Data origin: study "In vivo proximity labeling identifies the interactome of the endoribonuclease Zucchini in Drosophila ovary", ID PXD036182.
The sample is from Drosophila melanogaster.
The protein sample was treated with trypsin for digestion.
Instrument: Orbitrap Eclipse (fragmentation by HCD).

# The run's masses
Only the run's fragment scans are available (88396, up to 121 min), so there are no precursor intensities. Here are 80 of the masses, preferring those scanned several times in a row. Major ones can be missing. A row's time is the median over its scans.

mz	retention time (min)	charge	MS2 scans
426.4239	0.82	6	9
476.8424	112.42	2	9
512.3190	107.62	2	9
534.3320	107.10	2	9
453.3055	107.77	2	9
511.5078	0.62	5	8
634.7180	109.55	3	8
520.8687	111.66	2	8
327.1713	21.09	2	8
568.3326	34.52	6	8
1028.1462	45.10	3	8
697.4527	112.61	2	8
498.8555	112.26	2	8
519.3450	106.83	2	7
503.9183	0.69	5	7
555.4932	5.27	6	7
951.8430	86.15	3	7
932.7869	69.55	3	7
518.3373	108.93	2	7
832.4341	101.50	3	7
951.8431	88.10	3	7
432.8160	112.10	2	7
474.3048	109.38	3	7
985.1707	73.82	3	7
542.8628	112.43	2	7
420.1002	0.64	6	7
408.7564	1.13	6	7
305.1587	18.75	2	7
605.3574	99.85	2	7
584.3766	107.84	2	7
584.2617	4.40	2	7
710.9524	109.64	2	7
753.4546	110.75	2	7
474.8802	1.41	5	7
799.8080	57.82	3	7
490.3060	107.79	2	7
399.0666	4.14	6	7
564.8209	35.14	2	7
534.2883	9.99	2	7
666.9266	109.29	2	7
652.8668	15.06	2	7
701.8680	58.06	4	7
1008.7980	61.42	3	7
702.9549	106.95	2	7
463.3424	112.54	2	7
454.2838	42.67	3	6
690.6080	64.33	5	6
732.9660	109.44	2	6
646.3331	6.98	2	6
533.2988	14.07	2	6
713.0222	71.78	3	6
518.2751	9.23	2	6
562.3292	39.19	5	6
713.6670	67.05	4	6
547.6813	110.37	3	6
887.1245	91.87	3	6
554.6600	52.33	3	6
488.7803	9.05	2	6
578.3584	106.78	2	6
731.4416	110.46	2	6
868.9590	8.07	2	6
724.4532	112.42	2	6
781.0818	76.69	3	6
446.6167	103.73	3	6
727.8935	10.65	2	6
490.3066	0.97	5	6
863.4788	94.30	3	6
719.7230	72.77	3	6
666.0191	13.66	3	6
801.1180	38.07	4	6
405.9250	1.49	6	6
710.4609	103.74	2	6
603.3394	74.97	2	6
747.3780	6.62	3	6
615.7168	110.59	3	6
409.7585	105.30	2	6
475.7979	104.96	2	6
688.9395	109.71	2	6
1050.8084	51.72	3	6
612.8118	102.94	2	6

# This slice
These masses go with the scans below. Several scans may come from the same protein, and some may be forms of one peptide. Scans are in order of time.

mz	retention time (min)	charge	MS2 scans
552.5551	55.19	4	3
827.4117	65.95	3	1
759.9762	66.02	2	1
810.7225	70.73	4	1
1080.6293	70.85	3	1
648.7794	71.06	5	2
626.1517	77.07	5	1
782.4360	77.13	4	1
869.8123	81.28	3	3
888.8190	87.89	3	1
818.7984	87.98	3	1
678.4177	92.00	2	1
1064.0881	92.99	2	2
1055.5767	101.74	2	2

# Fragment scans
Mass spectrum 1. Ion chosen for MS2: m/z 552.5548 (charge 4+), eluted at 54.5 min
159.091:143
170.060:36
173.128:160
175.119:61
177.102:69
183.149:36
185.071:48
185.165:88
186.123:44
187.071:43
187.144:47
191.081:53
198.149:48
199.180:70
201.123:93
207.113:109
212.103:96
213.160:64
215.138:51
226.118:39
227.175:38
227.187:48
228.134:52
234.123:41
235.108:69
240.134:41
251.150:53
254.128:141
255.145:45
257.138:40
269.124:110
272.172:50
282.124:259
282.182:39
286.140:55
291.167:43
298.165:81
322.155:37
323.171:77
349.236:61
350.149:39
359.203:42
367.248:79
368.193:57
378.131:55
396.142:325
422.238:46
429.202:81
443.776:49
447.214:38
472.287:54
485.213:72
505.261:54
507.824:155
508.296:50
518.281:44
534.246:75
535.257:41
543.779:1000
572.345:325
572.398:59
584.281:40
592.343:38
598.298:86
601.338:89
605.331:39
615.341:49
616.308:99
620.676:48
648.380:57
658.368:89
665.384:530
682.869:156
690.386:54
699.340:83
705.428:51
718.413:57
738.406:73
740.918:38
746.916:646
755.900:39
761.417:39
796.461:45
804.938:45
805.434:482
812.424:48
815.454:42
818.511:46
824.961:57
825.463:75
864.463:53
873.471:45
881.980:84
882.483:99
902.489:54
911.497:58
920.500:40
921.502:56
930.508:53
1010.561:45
Matched peaks: y4 = 572.398; y8++ = 507.824; y9++ +E = 572.345; y10++ +W = 665.384; y11++ +Y = 746.916; y13++ +GV = 824.961; y14++ +N = 881.980; y15++ +P = 930.508; y15+++ = 620.676; b2 +LS = 201.123; b6 = 616.308; y11-NH3++ = 738.406; y14-NH3++ = 873.471; y15-H2O++ = 921.502; b6-H2O = 598.298; a2 = 173.128; int(PNG) = 269.124; int(PNGV) = 368.193; immonium W = 159.091; y13++ isotope = 825.463; y14++ isotope = 882.483
Leading candidate: LSFPNGVYWELLSERRLK
Conf.: 99%
Further peaks fit a co-eluting peptide: DAVLLIFANK, charge 2, m/z 552.33; its peaks: b2 = 187.071; b3 = 286.140; y5 = 592.343; y6 = 705.428; y7 = 818.511

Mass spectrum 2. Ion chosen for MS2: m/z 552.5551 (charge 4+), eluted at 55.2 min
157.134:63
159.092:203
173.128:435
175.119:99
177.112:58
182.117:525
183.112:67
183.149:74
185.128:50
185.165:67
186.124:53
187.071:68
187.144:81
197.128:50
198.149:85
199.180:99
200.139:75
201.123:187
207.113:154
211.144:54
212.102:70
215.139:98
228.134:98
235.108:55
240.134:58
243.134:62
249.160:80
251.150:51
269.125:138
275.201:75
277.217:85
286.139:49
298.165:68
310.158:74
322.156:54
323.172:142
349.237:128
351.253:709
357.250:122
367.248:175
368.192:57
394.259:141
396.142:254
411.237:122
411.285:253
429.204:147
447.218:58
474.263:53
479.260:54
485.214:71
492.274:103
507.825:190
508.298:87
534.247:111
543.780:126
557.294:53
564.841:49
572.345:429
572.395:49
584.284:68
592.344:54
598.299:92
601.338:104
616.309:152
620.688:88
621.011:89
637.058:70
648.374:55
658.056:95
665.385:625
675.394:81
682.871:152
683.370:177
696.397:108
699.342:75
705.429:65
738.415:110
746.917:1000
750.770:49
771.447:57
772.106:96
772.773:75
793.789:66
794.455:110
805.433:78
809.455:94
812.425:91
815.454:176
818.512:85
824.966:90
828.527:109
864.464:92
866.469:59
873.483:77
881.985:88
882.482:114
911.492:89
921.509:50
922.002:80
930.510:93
Same precursor as scan 1. Shared peaks include scan 1's y4, y8++, y9++, y10++, y11++, y13++, y14++ and y15++.
Matched peaks: y4 = 572.395; y8++ = 507.825; y9++ +E = 572.345; y10++ +W = 665.385; y11++ +Y = 746.917; y13++ +GV = 824.966; y14++ +N = 881.985; y15++ +P = 930.510; b2 +LS = 201.123; b6 = 616.309; y3-NH3++ = 200.139; y6-NH3 = 771.447; y15-H2O++ = 921.509; y15-NH3++ = 922.002; b2-H2O = 183.112; b6-H2O = 598.299; a2 = 173.128; int(PNG) = 269.125; int(PNGV) = 368.192; immonium W = 159.092; y14++ isotope = 882.482
Leading candidate: LSFPNGVYWELLSERRLK
Conf.: 99%

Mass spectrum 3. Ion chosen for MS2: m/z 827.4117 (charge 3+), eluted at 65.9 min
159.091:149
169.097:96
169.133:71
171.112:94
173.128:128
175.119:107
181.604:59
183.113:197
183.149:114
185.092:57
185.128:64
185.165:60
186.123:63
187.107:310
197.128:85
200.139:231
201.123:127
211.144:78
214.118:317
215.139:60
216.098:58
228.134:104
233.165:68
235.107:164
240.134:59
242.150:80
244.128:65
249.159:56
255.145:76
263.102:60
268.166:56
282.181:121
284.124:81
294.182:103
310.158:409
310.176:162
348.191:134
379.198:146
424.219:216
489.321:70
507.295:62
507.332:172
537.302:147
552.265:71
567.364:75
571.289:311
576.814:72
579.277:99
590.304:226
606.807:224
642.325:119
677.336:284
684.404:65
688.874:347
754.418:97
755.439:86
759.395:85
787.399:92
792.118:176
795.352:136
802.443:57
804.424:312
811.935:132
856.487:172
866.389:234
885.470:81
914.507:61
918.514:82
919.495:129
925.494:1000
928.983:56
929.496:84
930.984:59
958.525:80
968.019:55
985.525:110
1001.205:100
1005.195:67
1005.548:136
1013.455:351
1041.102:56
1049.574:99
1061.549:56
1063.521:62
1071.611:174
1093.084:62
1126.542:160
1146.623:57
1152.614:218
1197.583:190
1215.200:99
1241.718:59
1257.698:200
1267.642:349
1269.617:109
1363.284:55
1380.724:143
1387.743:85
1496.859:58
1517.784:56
Matched peaks: y2 +FK = 294.182; y4 +EE = 552.265; y6 +NE = 795.352; y7 +A = 866.389; y8 +F = 1013.455; y9 +L = 1126.542; y10 +A = 1197.583; b2 +IP = 211.144; b8 = 787.399; b9++ +K(bio) = 571.289; b10++ +A = 606.807; b11++ +A = 642.325; a2 = 183.149
Leading candidate: IPSFVGADK(bio)AAALFANEEEFK
Conf.: 90%

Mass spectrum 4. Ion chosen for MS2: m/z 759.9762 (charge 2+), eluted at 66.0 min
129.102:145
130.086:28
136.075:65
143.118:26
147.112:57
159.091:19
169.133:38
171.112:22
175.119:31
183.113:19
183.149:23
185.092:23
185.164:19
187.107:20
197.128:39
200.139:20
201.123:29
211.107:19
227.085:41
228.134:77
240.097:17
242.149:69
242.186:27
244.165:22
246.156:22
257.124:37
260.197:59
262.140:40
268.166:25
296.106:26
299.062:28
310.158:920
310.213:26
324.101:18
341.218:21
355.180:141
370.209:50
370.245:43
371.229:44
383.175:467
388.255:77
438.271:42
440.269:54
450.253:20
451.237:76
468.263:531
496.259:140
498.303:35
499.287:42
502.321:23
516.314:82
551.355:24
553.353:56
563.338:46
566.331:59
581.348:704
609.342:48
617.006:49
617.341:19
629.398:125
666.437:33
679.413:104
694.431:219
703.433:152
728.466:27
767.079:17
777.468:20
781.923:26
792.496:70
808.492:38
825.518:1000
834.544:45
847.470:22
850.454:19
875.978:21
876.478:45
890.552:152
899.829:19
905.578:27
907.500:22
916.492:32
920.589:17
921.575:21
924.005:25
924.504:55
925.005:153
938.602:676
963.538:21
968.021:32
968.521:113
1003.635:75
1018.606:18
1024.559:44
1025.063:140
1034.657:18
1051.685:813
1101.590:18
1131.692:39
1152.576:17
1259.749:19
Matched peaks: y1 +K = 147.112; y2 +L = 260.197; y3 +Q = 388.255; y4 +Q = 516.314; y5 +L = 629.398; y6 +V = 728.466; y7 +P = 825.518; y8 +L = 938.602; y9 +I = 1051.685; y10++ +K(bio) = 703.433; b2 +LK(bio) = 468.263; b3 +I = 581.348; b4 +L = 694.431; b6 +PV = 890.552; b7 +L = 1003.635; b7++ = 502.321; b8 +Q = 1131.692; b9 +Q = 1259.749; y1-H2O = 129.102; y1-NH3 = 130.086; y2-H2O = 242.186; y3-H2O = 370.245; y3-NH3 = 371.229; y4-H2O = 498.303; y4-NH3 = 499.287; y7-NH3 = 808.492; y8-NH3 = 921.575; y9-NH3 = 1034.657; b2-H2O = 450.253; b2-NH3 = 451.237; b3-H2O = 563.338; a2 = 440.269; a3 = 553.353; a4 = 666.437; int(PV-CO) = 169.133; int(PV) = 197.128; int(LQ) = 242.149; int(QQ) = 257.124; int(LPV) = 310.213; int(VLQ) = 341.218; int(LQQ) = 370.209; int(PVLQ) = 438.271; int(PVLQQ) = 566.331; int(PVLQQL) = 679.413
Leading candidate: LK(bio)ILPVLQQLK
Conf.: 90%

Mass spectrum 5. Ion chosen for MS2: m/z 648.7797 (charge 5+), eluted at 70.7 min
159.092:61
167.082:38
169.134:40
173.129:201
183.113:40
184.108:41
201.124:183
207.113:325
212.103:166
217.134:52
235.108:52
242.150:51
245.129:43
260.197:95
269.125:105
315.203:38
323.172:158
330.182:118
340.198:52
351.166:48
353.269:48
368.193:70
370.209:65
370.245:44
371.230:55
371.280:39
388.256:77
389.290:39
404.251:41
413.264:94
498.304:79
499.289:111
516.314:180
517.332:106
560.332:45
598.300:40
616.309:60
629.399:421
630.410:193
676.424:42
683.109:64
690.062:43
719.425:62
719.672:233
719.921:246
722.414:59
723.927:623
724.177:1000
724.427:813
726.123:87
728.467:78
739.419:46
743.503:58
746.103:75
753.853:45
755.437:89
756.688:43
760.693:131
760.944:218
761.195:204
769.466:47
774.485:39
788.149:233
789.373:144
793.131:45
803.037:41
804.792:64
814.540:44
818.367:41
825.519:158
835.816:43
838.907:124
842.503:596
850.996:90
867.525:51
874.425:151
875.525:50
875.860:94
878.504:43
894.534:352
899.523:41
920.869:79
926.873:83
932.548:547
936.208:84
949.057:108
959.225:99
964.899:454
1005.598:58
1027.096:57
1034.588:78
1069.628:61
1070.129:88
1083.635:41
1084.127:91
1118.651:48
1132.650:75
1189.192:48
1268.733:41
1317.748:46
Compared with scan 1, the neutral mass is about 1032.67 Da heavier. Recurring here: scan 1's b2 and b6. Shifted by that mass, divided by the ion's charge: scan 1's y15+++ to 964.899 (y24+++ here).
Matched peaks: y2 +LK = 260.197; y3 +Q = 388.256; y4 +Q = 516.314; y5 +L = 629.399; y5++ = 315.203; y6 +V = 728.467; y7 +P = 825.519; y7++ = 413.264; y13++ = 803.037; y17+++ = 683.109; y18+++ +E = 726.123; y19+++ +W = 788.149; y20+++ +Y = 842.503; y21+++ +V = 875.525; y22+++ +G = 894.534; y23+++ +N = 932.548; y24+++ +P = 964.899; b2 +LS = 201.124; b6 = 616.309; y3-H2O = 370.245; y3-NH3 = 371.230; y4-H2O = 498.304; y4-NH3 = 499.289; b2-H2O = 183.113; b3-H2O = 330.182; b6-H2O = 598.300; a2 = 173.129; int(PNG) = 269.125; int(PNGV) = 368.193; int(LQQ) = 370.209; immonium W = 159.092; y21+++ isotope = 875.860
Leading candidate: LSFPNGVYWELLSERRLKILPVLQQLK
Conf.: 99%

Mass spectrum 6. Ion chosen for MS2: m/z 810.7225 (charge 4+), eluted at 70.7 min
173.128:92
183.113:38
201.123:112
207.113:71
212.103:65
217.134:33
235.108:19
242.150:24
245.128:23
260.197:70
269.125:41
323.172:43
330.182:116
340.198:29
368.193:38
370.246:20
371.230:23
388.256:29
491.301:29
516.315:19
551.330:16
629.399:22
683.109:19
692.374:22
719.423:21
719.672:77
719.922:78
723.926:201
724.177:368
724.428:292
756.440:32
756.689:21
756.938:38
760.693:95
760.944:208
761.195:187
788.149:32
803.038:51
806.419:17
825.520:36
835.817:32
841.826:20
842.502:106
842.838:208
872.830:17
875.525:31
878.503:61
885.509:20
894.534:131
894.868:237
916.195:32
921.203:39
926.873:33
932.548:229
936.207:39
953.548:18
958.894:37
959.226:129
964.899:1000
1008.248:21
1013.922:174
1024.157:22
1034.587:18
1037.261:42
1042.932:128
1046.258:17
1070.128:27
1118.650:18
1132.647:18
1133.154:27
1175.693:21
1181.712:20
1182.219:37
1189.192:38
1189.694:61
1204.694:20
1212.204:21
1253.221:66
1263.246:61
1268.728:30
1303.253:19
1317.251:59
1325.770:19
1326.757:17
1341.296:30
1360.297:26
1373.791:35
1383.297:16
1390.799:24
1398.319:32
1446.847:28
The same neutral mass as scan 5, in a different charge state and at about the same time. Recurring here: that scan's y13++, y17+++, y19+++, y20+++, y21+++, y22+++, y23+++ and y24+++.
Matched peaks: y2 +LK = 260.197; y3 +Q = 388.256; y4 +Q = 516.315; y5 +L = 629.399; y7 +PV = 825.520; y13++ = 803.038; y17++ = 1024.157; y17+++ = 683.109; y19++ +WE = 1181.712; y19+++ = 788.149; y20++ +Y = 1263.246; y20+++ = 842.502; y21+++ +V = 875.525; y22++ +G = 1341.296; y22+++ = 894.534; y23++ +N = 1398.319; y23+++ = 932.548; y24++ +P = 1446.847; y24+++ = 964.899; y24++++ = 723.926; y25+++ +F = 1013.922; y25++++ = 760.693; y26+++ +S = 1042.932; b2 +LS = 201.123; y3-H2O = 370.246; y3-NH3 = 371.230; b2-H2O = 183.113; b3-H2O = 330.182; a2 = 173.128; int(SF-CO) = 207.113; int(PN) = 212.103; int(FP-CO) = 217.134; int(SF) = 235.108; int(LQ) = 242.150; int(FP) = 245.128; int(PNG) = 269.125; int(PNGV) = 368.193; y24++++ isotope = 724.177; y24++++ 2nd isotope = 724.428; y25++++ isotope = 760.944; y25++++ 2nd isotope = 761.195; y20+++ isotope = 842.838; y22+++ isotope = 894.868; y19++ isotope = 1182.219
Leading candidate: LSFPNGVYWELLSERRLKILPVLQQLK
Conf.: 99%

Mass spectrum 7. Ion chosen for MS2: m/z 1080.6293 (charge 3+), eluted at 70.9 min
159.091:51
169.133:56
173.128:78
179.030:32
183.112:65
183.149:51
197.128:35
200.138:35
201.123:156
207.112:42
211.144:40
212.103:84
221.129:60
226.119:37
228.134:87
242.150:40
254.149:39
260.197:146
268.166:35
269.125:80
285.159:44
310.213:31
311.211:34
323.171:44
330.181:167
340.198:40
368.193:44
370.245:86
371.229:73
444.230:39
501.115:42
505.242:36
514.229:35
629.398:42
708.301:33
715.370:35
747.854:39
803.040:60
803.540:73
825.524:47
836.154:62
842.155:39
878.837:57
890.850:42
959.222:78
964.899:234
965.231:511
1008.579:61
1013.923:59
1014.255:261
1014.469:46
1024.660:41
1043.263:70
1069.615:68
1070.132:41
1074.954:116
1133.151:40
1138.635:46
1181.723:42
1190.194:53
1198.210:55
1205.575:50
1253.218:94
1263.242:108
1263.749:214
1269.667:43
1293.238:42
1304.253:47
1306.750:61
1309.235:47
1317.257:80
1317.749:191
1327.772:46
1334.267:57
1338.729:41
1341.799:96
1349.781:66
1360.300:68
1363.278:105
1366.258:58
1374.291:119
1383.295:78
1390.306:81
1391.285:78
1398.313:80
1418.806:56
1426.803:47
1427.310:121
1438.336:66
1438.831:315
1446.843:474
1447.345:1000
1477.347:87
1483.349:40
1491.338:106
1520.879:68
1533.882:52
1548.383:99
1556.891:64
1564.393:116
The same neutral mass as scan 5, in a different charge state and at about the same time. The peaks in common include that scan's b2, y2, y5, y7, y13++ and y24+++.
Matched peaks: y2 +LK = 260.197; y5 +LQQ = 629.398; y7 +PV = 825.524; y13++ = 803.040; y19++ = 1181.723; y20++ +Y = 1263.242; y23++ +NGV = 1398.313; y24++ +P = 1446.843; y24+++ = 964.899; y25+++ +F = 1013.923; b2 +LS = 201.123; b7 = 715.370; b24++ = 1426.803; y3-H2O = 370.245; y3-NH3 = 371.229; y21-NH3++ = 1304.253; y24-NH3++ = 1438.336; b2-H2O = 183.112; b3-H2O = 330.181; a2 = 173.128; prec-NH3+++ = 1074.954; int(PNG) = 269.125; int(LPV) = 310.213; int(PNGV) = 368.193; immonium W = 159.091; y13++ isotope = 803.540; y24+++ isotope = 965.231; y20++ isotope = 1263.749; b24++ isotope = 1427.310; y24++ isotope = 1447.345
Leading candidate: LSFPNGVYWELLSERRLKILPVLQQLK
Conf.: 90%

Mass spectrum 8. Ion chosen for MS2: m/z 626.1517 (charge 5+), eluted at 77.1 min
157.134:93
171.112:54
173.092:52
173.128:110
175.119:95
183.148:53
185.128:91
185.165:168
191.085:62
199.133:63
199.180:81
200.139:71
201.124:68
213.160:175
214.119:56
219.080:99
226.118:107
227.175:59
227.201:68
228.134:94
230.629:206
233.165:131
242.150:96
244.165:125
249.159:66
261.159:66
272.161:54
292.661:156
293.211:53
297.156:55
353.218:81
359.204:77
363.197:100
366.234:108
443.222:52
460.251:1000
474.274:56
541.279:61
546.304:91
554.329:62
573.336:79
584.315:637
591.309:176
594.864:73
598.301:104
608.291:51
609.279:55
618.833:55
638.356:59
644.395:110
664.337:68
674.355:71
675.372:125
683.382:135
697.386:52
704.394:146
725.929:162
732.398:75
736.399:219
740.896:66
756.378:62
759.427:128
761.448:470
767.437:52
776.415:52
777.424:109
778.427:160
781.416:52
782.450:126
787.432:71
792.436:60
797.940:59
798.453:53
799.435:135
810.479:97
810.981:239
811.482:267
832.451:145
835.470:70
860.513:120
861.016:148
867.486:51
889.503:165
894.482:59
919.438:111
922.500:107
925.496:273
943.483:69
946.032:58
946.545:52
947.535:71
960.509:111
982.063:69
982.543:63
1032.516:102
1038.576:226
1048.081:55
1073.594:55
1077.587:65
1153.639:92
Matched peaks: y1 +R = 175.119; y3 +ST = 363.197; y4 +P = 460.251; y4++ = 230.629; y5 +L = 573.336; y6 +Y = 736.399; y7 +V = 835.470; y8 +S = 922.500; y11++ +ADK = 618.833; y12++ +L = 675.372; y14++ +AL = 767.437; b2 +VN = 214.119; b7 = 810.479; b8 +H = 947.535; b8++ = 474.274; b12++ = 740.896; b15++ +LAL = 889.503; b16++ +L = 946.032; y4-NH3 = 443.222; b12-NH3++ = 732.398
Leading candidate: VNIDRVLHEFKELALLADKSVYLPSTR
Conf.: 99%

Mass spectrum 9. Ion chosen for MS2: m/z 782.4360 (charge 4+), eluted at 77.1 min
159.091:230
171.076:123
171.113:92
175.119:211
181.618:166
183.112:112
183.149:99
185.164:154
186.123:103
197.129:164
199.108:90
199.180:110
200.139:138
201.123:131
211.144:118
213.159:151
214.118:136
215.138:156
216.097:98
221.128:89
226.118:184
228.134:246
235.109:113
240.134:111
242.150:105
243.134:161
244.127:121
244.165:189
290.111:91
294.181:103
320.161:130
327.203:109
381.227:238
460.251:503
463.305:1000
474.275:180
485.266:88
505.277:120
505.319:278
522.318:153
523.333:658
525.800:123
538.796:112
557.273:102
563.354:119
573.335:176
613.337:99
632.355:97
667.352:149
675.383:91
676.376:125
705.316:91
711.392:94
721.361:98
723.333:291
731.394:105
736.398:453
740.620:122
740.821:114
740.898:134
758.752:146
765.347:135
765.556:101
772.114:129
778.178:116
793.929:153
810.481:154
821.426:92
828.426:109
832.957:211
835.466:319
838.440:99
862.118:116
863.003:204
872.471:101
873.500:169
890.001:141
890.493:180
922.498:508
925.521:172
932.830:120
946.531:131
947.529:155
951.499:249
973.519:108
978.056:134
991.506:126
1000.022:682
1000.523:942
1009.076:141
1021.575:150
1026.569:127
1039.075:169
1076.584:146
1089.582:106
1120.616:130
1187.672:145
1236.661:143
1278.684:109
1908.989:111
The same neutral mass as scan 8, in a different charge state and at about the same time. Recurring here: that scan's b8++, b12++, y1, y4, y5, y6, y7 and y8.
Matched peaks: y1 +R = 175.119; y4 +PST = 460.251; y5 +L = 573.335; y6 +Y = 736.398; y7 +V = 835.466; y8 +S = 922.498; y9++ +K = 525.800; y11 +AD = 1236.661; b2 +VN = 214.118; b3 +I = 327.203; b7 = 810.481; b8++ +H = 474.275; b9 +E = 1076.584; b9++ = 538.796; b11++ +FK = 676.376; b12++ +E = 740.898; b14++ +LA = 832.957; b18++ = 1039.075; a2 = 186.123; prec-NH3++++ = 778.178
Leading candidate: VNIDRVLHEFKELALLADKSVYLPSTR
Conf.: 99%

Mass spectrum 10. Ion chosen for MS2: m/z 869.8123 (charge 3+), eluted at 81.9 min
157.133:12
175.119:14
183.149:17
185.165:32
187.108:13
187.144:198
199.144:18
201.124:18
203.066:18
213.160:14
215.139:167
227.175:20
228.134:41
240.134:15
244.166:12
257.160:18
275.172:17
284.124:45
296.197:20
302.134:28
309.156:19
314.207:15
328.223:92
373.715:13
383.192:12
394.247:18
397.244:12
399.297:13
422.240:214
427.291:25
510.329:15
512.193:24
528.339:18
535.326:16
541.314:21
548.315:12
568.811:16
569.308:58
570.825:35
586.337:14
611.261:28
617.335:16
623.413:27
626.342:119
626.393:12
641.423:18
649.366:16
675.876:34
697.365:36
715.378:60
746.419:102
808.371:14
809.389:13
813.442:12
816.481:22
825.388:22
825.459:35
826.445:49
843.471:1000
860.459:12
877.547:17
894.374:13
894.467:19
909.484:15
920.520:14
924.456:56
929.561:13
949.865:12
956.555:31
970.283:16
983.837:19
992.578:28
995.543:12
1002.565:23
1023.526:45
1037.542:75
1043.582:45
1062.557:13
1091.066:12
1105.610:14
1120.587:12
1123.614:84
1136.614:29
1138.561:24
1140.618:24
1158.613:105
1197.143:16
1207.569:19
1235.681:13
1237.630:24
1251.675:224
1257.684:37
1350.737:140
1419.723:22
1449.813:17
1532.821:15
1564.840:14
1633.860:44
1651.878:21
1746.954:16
Matched peaks: y2 +QK = 275.172; y3 +F = 422.240; y4 +L = 535.326; y5 +N = 649.366; y6 +P = 746.419; y6++ = 373.715; y7 +P = 843.471; y8 +L = 956.555; y9 +S = 1043.582; y10 +D = 1158.613; y11 +V = 1257.684; y19++ = 1091.066; y21++ +IV = 1197.143; b2 +TI = 215.139; b3 +I = 328.223; b4 +V = 427.291; b5 +T = 528.339; b6 +I = 641.423; b8 +VH = 877.547; b9 +D = 992.578; b10 +M = 1123.614; b11 +Q = 1251.675; b11++ = 626.342; b12 +V = 1350.737; b12++ = 675.876; b13 +V = 1449.813; b14 +D = 1564.840; b15 +S = 1651.878; b15++ = 826.445; y2-H2O = 257.160; b5-H2O = 510.329; b6-H2O = 623.413; b10-H2O = 1105.610; b11-H2O++ = 617.335; b15-H2O = 1633.860; b16-H2O = 1746.954; a2 = 187.144; a4 = 399.297; int(IV-CO) = 185.165; int(VV) = 199.144; int(VT) = 201.124; int(DS) = 203.066; int(IV) = 213.160; int(II) = 227.175; int(QV) = 228.134; int(VDS-H2O) = 284.124; int(IVT-H2O) = 296.197; int(VDS) = 302.134; int(PPN) = 309.156; int(IVT) = 314.207; int(HDMQ) = 512.193; int(PPNLF) = 569.308; int(PPNLFQ) = 697.365
Leading candidate: TIIVTIVHDMQVVDSLPPNLFQK
Conf.: 99%

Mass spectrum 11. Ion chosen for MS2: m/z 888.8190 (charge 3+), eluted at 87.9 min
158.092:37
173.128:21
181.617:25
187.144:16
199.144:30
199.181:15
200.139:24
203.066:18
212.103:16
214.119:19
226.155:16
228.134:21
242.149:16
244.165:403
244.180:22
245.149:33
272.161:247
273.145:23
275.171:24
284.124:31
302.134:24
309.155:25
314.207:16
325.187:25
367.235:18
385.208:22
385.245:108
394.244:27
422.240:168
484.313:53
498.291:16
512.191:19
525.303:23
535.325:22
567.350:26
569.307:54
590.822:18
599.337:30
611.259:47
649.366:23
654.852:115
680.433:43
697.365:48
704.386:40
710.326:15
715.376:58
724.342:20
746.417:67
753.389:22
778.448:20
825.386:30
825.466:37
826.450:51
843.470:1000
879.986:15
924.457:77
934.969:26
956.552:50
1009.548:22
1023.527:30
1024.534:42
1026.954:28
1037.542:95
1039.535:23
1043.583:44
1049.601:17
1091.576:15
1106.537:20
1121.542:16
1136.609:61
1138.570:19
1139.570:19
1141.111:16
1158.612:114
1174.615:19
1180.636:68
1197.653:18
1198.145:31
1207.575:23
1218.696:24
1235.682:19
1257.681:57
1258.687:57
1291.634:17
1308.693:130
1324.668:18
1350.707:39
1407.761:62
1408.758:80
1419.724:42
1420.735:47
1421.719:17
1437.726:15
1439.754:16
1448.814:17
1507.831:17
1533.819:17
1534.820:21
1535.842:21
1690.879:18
Against scan 10, this peptide measures about 57.02 Da heavier. Shared peaks include scan 10's y4, y5, y6, y7, y8, y9, y10 and y11. Shifted by that mass: that scan's b2 to 272.161, b3 to 385.245, b4 to 484.313, b9 to 1049.601, b10 to 1180.636.
Matched peaks: y2 +QK = 275.171; y3 +F = 422.240; y4 +L = 535.325; y5 +N = 649.366; y5++ = 325.187; y6 +P = 746.417; y7 +P = 843.470; y8 +L = 956.552; y9 +S = 1043.583; y10 +D = 1158.612; y11 +V = 1257.681; b2 +(cam)-TI = 272.161; b3 +I = 385.245; b4 +V = 484.313; b9 = 1049.601; b9++ = 525.303; b10 +M = 1180.636; b10++ = 590.822; b11 +Q = 1308.693; b11++ = 654.852; b12 +V = 1407.761; b12++ = 704.386; y7-NH3 = 826.450; b3-H2O = 367.235; b5-H2O = 567.350; b6-H2O = 680.433; b15-H2O = 1690.879; a2 = 244.165; int(VV) = 199.144; int(QV-CO) = 200.139; int(DS) = 203.066; int(PN) = 212.103; int(QV) = 228.134; int(VDS-H2O) = 284.124; int(VDS) = 302.134; int(PPN) = 309.155; int(IVT) = 314.207; int(HDMQ) = 512.191; int(PPNLF) = 569.307; int(PPNLFQ) = 697.365; y11 isotope = 1258.687; b12 isotope = 1408.758
Leading candidate: (cam)-TIIVTIVHDMQVVDSLPPNLFQK
Conf.: 55%
Alternative assignments: another sequence or form (45%)

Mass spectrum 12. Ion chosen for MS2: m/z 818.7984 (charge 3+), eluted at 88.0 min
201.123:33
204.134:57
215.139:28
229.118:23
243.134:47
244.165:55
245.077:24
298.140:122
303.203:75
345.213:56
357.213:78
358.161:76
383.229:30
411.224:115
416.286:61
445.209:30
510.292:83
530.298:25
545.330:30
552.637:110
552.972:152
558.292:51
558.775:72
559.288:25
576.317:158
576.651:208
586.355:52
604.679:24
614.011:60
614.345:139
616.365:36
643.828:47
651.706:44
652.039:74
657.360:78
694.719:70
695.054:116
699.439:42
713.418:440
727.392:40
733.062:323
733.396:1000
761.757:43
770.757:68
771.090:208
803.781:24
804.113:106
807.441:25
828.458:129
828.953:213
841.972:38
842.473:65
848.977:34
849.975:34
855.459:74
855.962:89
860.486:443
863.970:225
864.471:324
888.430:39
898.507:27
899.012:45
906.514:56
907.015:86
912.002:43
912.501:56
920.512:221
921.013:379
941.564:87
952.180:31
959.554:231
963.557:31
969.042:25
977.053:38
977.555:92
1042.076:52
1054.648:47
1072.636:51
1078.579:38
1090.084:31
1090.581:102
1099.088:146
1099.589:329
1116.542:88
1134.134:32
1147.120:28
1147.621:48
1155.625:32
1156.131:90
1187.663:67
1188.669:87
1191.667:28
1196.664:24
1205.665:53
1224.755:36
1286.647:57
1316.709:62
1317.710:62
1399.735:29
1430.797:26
Matched peaks: y2 +PK = 244.165; y3 +T = 345.213; y6 +GAI = 586.355; y7 +L = 699.439; y9 +IE = 941.564; y10 +L = 1054.648; y12 +GL = 1224.755; y22+++ = 761.757; b9 = 888.430; b11 +LD = 1116.542; b11++ = 558.775; b13 +IG = 1286.647; b13++ = 643.828; b14 +L = 1399.735
Leading candidate: IGRGNGFADLDIGLLIELGAITPK at M+1
Conf.: 90%

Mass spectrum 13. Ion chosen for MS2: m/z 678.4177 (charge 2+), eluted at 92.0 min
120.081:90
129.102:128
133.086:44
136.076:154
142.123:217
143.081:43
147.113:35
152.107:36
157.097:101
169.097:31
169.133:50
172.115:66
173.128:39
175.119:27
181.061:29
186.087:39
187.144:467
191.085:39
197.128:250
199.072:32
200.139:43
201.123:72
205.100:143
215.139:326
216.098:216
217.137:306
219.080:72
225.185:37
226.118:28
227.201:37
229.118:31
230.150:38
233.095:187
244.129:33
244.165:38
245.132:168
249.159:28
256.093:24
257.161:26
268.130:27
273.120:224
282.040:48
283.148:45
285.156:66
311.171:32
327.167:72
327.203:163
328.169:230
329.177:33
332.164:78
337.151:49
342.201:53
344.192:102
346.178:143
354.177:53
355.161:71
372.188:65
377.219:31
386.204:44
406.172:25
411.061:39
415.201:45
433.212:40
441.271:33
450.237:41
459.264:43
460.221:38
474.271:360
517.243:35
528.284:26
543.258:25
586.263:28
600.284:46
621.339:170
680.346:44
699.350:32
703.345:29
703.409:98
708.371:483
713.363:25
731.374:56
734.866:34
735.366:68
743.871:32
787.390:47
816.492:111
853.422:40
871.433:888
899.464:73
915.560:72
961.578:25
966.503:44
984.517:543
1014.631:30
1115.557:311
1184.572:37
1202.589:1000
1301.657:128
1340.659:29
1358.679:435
Matched peaks: y1 +R = 175.119; y7 = 703.409; y8 +I = 816.492; y9 +V = 915.560; y10 +V = 1014.631; b2 +LD = 229.118; b3 +I = 342.201; b4 +V = 441.271; y3-NH3 = 344.192; a2 = 201.123
Leading candidate: LDIVVIGSVVVSR
Conf.: 90%

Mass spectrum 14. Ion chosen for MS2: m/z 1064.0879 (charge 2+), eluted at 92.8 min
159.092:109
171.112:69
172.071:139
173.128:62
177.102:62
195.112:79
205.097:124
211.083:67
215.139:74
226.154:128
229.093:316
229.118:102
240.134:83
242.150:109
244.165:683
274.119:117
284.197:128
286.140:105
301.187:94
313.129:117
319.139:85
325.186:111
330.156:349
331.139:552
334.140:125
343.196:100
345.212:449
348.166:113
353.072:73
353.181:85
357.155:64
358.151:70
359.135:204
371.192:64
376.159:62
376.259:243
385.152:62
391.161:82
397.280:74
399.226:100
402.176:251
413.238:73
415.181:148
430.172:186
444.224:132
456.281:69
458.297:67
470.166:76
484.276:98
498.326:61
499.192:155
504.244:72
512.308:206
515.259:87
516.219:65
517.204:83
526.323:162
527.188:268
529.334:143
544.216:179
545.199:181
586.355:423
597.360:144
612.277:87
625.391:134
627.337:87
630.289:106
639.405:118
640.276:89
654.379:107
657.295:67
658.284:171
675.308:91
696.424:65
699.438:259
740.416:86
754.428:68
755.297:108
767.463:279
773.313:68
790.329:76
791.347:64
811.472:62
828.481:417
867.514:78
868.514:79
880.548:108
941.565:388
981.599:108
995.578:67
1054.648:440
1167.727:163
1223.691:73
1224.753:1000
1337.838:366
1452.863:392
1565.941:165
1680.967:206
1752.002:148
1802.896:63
Matched peaks: y2 +PK = 244.165; y3 +T = 345.212; y4 +I = 458.297; y5 +A = 529.334; y6 +G = 586.355; y7 +L = 699.438; y8 +E = 828.481; y9 +I = 941.565; y10 +L = 1054.648; y11 +L = 1167.727; y12 +G = 1224.753; y13 +I = 1337.838; y14 +D = 1452.863; y15 +L = 1565.941; y16 +D = 1680.967; y17 +A = 1752.002; b2 +GN = 172.071; b3 +G = 229.093; b4 +F = 376.159; b7 +ADL = 675.308; b8 +D = 790.329; y2-H2O = 226.154; y5-NH3 = 512.308; b3-H2O = 211.083; b4-H2O = 358.151; b4-NH3 = 359.135; b5-NH3 = 430.172; b6-H2O = 544.216; b6-NH3 = 545.199; b7-H2O = 657.295; b7-NH3 = 658.284; b8-NH3 = 773.313; a4 = 348.166; int(IG) = 171.112; int(GF-CO) = 177.102; int(GF) = 205.097; int(IT) = 215.139; int(DL) = 229.118; int(LGA) = 242.150; int(IGL) = 284.197; int(DIG) = 286.140; int(NGF) = 319.139; int(FAD) = 334.140; int(GAIT) = 343.196; int(ELGA) = 371.192; int(GFAD) = 391.161; int(IGLL) = 397.280; int(IELG) = 413.238; int(ADLD) = 415.181
Leading candidate: GNGFADLDIGLLIELGAITPK
Conf.: 98%

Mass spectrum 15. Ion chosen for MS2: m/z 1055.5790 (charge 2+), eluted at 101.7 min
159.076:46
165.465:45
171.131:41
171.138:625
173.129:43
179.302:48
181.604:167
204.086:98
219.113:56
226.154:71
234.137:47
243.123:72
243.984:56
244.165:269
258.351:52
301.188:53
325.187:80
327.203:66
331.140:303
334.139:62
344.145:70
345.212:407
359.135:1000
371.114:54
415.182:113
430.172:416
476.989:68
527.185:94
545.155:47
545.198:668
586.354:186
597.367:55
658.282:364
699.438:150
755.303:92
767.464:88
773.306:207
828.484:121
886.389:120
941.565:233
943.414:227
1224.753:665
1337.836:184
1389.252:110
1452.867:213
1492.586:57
Relative to scan 14, the neutral mass is about 17.02 Da lighter. Shared peaks include scan 14's y3, y6, y7, y8, y9, y12, y13 and y14. Shifted by that mass: that scan's b4 to 359.135, b7 to 658.282, b8 to 773.306.
Matched peaks: y2 +PK = 244.165; y3 +T = 345.212; y6 +GAI = 586.354; y7 +L = 699.438; y8 +E = 828.484; y9 +I = 941.565; y12 +GLL = 1224.753; y13 +I = 1337.836; y14 +D = 1452.867; b4 = 359.135; b5 +A = 430.172; b6 +D = 545.198; b7 +L = 658.282; b8 +D = 773.306; b9 +I = 886.389; b10 +G = 943.414; y2-H2O = 226.154; y3-H2O = 327.203; b6-H2O = 527.185; b8-H2O = 755.303; a4 = 331.140; int(FA) = 219.113; int(FAD) = 334.139; int(DLD) = 344.145; int(ADLD) = 415.182
Leading candidate: GN(-nh3)GFADLDIGLLIELGAITPK
Conf.: 70%
Alternative assignments: another sequence or form (30%)

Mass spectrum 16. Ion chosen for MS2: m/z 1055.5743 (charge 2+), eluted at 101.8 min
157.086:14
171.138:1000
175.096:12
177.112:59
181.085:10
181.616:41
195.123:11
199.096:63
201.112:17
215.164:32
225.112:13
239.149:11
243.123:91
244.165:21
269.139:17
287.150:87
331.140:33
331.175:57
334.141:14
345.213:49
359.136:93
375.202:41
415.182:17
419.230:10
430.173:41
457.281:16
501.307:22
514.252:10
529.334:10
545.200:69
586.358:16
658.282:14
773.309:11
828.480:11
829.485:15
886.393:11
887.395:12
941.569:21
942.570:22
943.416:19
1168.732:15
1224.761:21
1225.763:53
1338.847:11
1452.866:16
Against scan 14, the neutral mass is about 17.03 Da lighter. Shared peaks include scan 14's y2, y3, y5, y6, y8, y9, y12 and y14. Moved by the same mass: that scan's b4 to 359.136, b7 to 658.282, b8 to 773.309.
Matched peaks: y2 +PK = 244.165; y3 +T = 345.213; y5 +AI = 529.334; y6 +G = 586.358; y8 +EL = 828.480; y9 +I = 941.569; y12 +GLL = 1224.761; y14 +DI = 1452.866; b4 = 359.136; b5 +A = 430.173; b6 +D = 545.200; b7 +L = 658.282; b8 +D = 773.309; b9 +I = 886.393; b10 +G = 943.416; a4 = 331.140; b9 isotope = 887.395; y9 isotope = 942.570
Leading candidate: GN(-nh3)GFADLDIGLLIELGAITPK
Conf.: 70%
Alternative assignments: another sequence or form (30%)

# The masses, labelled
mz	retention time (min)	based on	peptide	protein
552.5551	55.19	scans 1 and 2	LSFPNGVYWELLSERRLK	lost
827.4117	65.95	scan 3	IPSFVGADK(bio)AAALFANEEEFK	lost
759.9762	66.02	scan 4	LK(bio)ILPVLQQLK	lost
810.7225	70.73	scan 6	LSFPNGVYWELLSERRLKILPVLQQLK	lost
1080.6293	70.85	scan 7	LSFPNGVYWELLSERRLKILPVLQQLK	lost
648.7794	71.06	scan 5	LSFPNGVYWELLSERRLKILPVLQQLK	lost
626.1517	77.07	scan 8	VNIDRVLHEFKELALLADKSVYLPSTR	lost
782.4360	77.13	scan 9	VNIDRVLHEFKELALLADKSVYLPSTR	lost
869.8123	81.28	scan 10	TIIVTIVHDMQVVDSLPPNLFQK	lost
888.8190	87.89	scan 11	(cam)-TIIVTIVHDMQVVDSLPPNLFQK (uncertain)	lost, if the peptide is right
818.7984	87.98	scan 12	IGRGNGFADLDIGLLIELGAITPK at M+1	lost
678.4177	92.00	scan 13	LDIVVIGSVVVSR	lost
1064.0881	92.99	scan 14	GNGFADLDIGLLIELGAITPK	lost
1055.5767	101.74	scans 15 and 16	GN(-nh3)GFADLDIGLLIELGAITPK (uncertain)	lost, if the peptide is right

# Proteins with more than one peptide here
- Scans 1, 2, 3, 4, 5, 6, 7, 8, 9, 10, 12, 13 and 14: 9 peptides of LD30155p (lost, Q9VN21). These scans cover residues 61-81, 88-114, 158-170, 175-221 and 242-268 of its 545 residues. Scans 11, 15 and 16 may belong here too.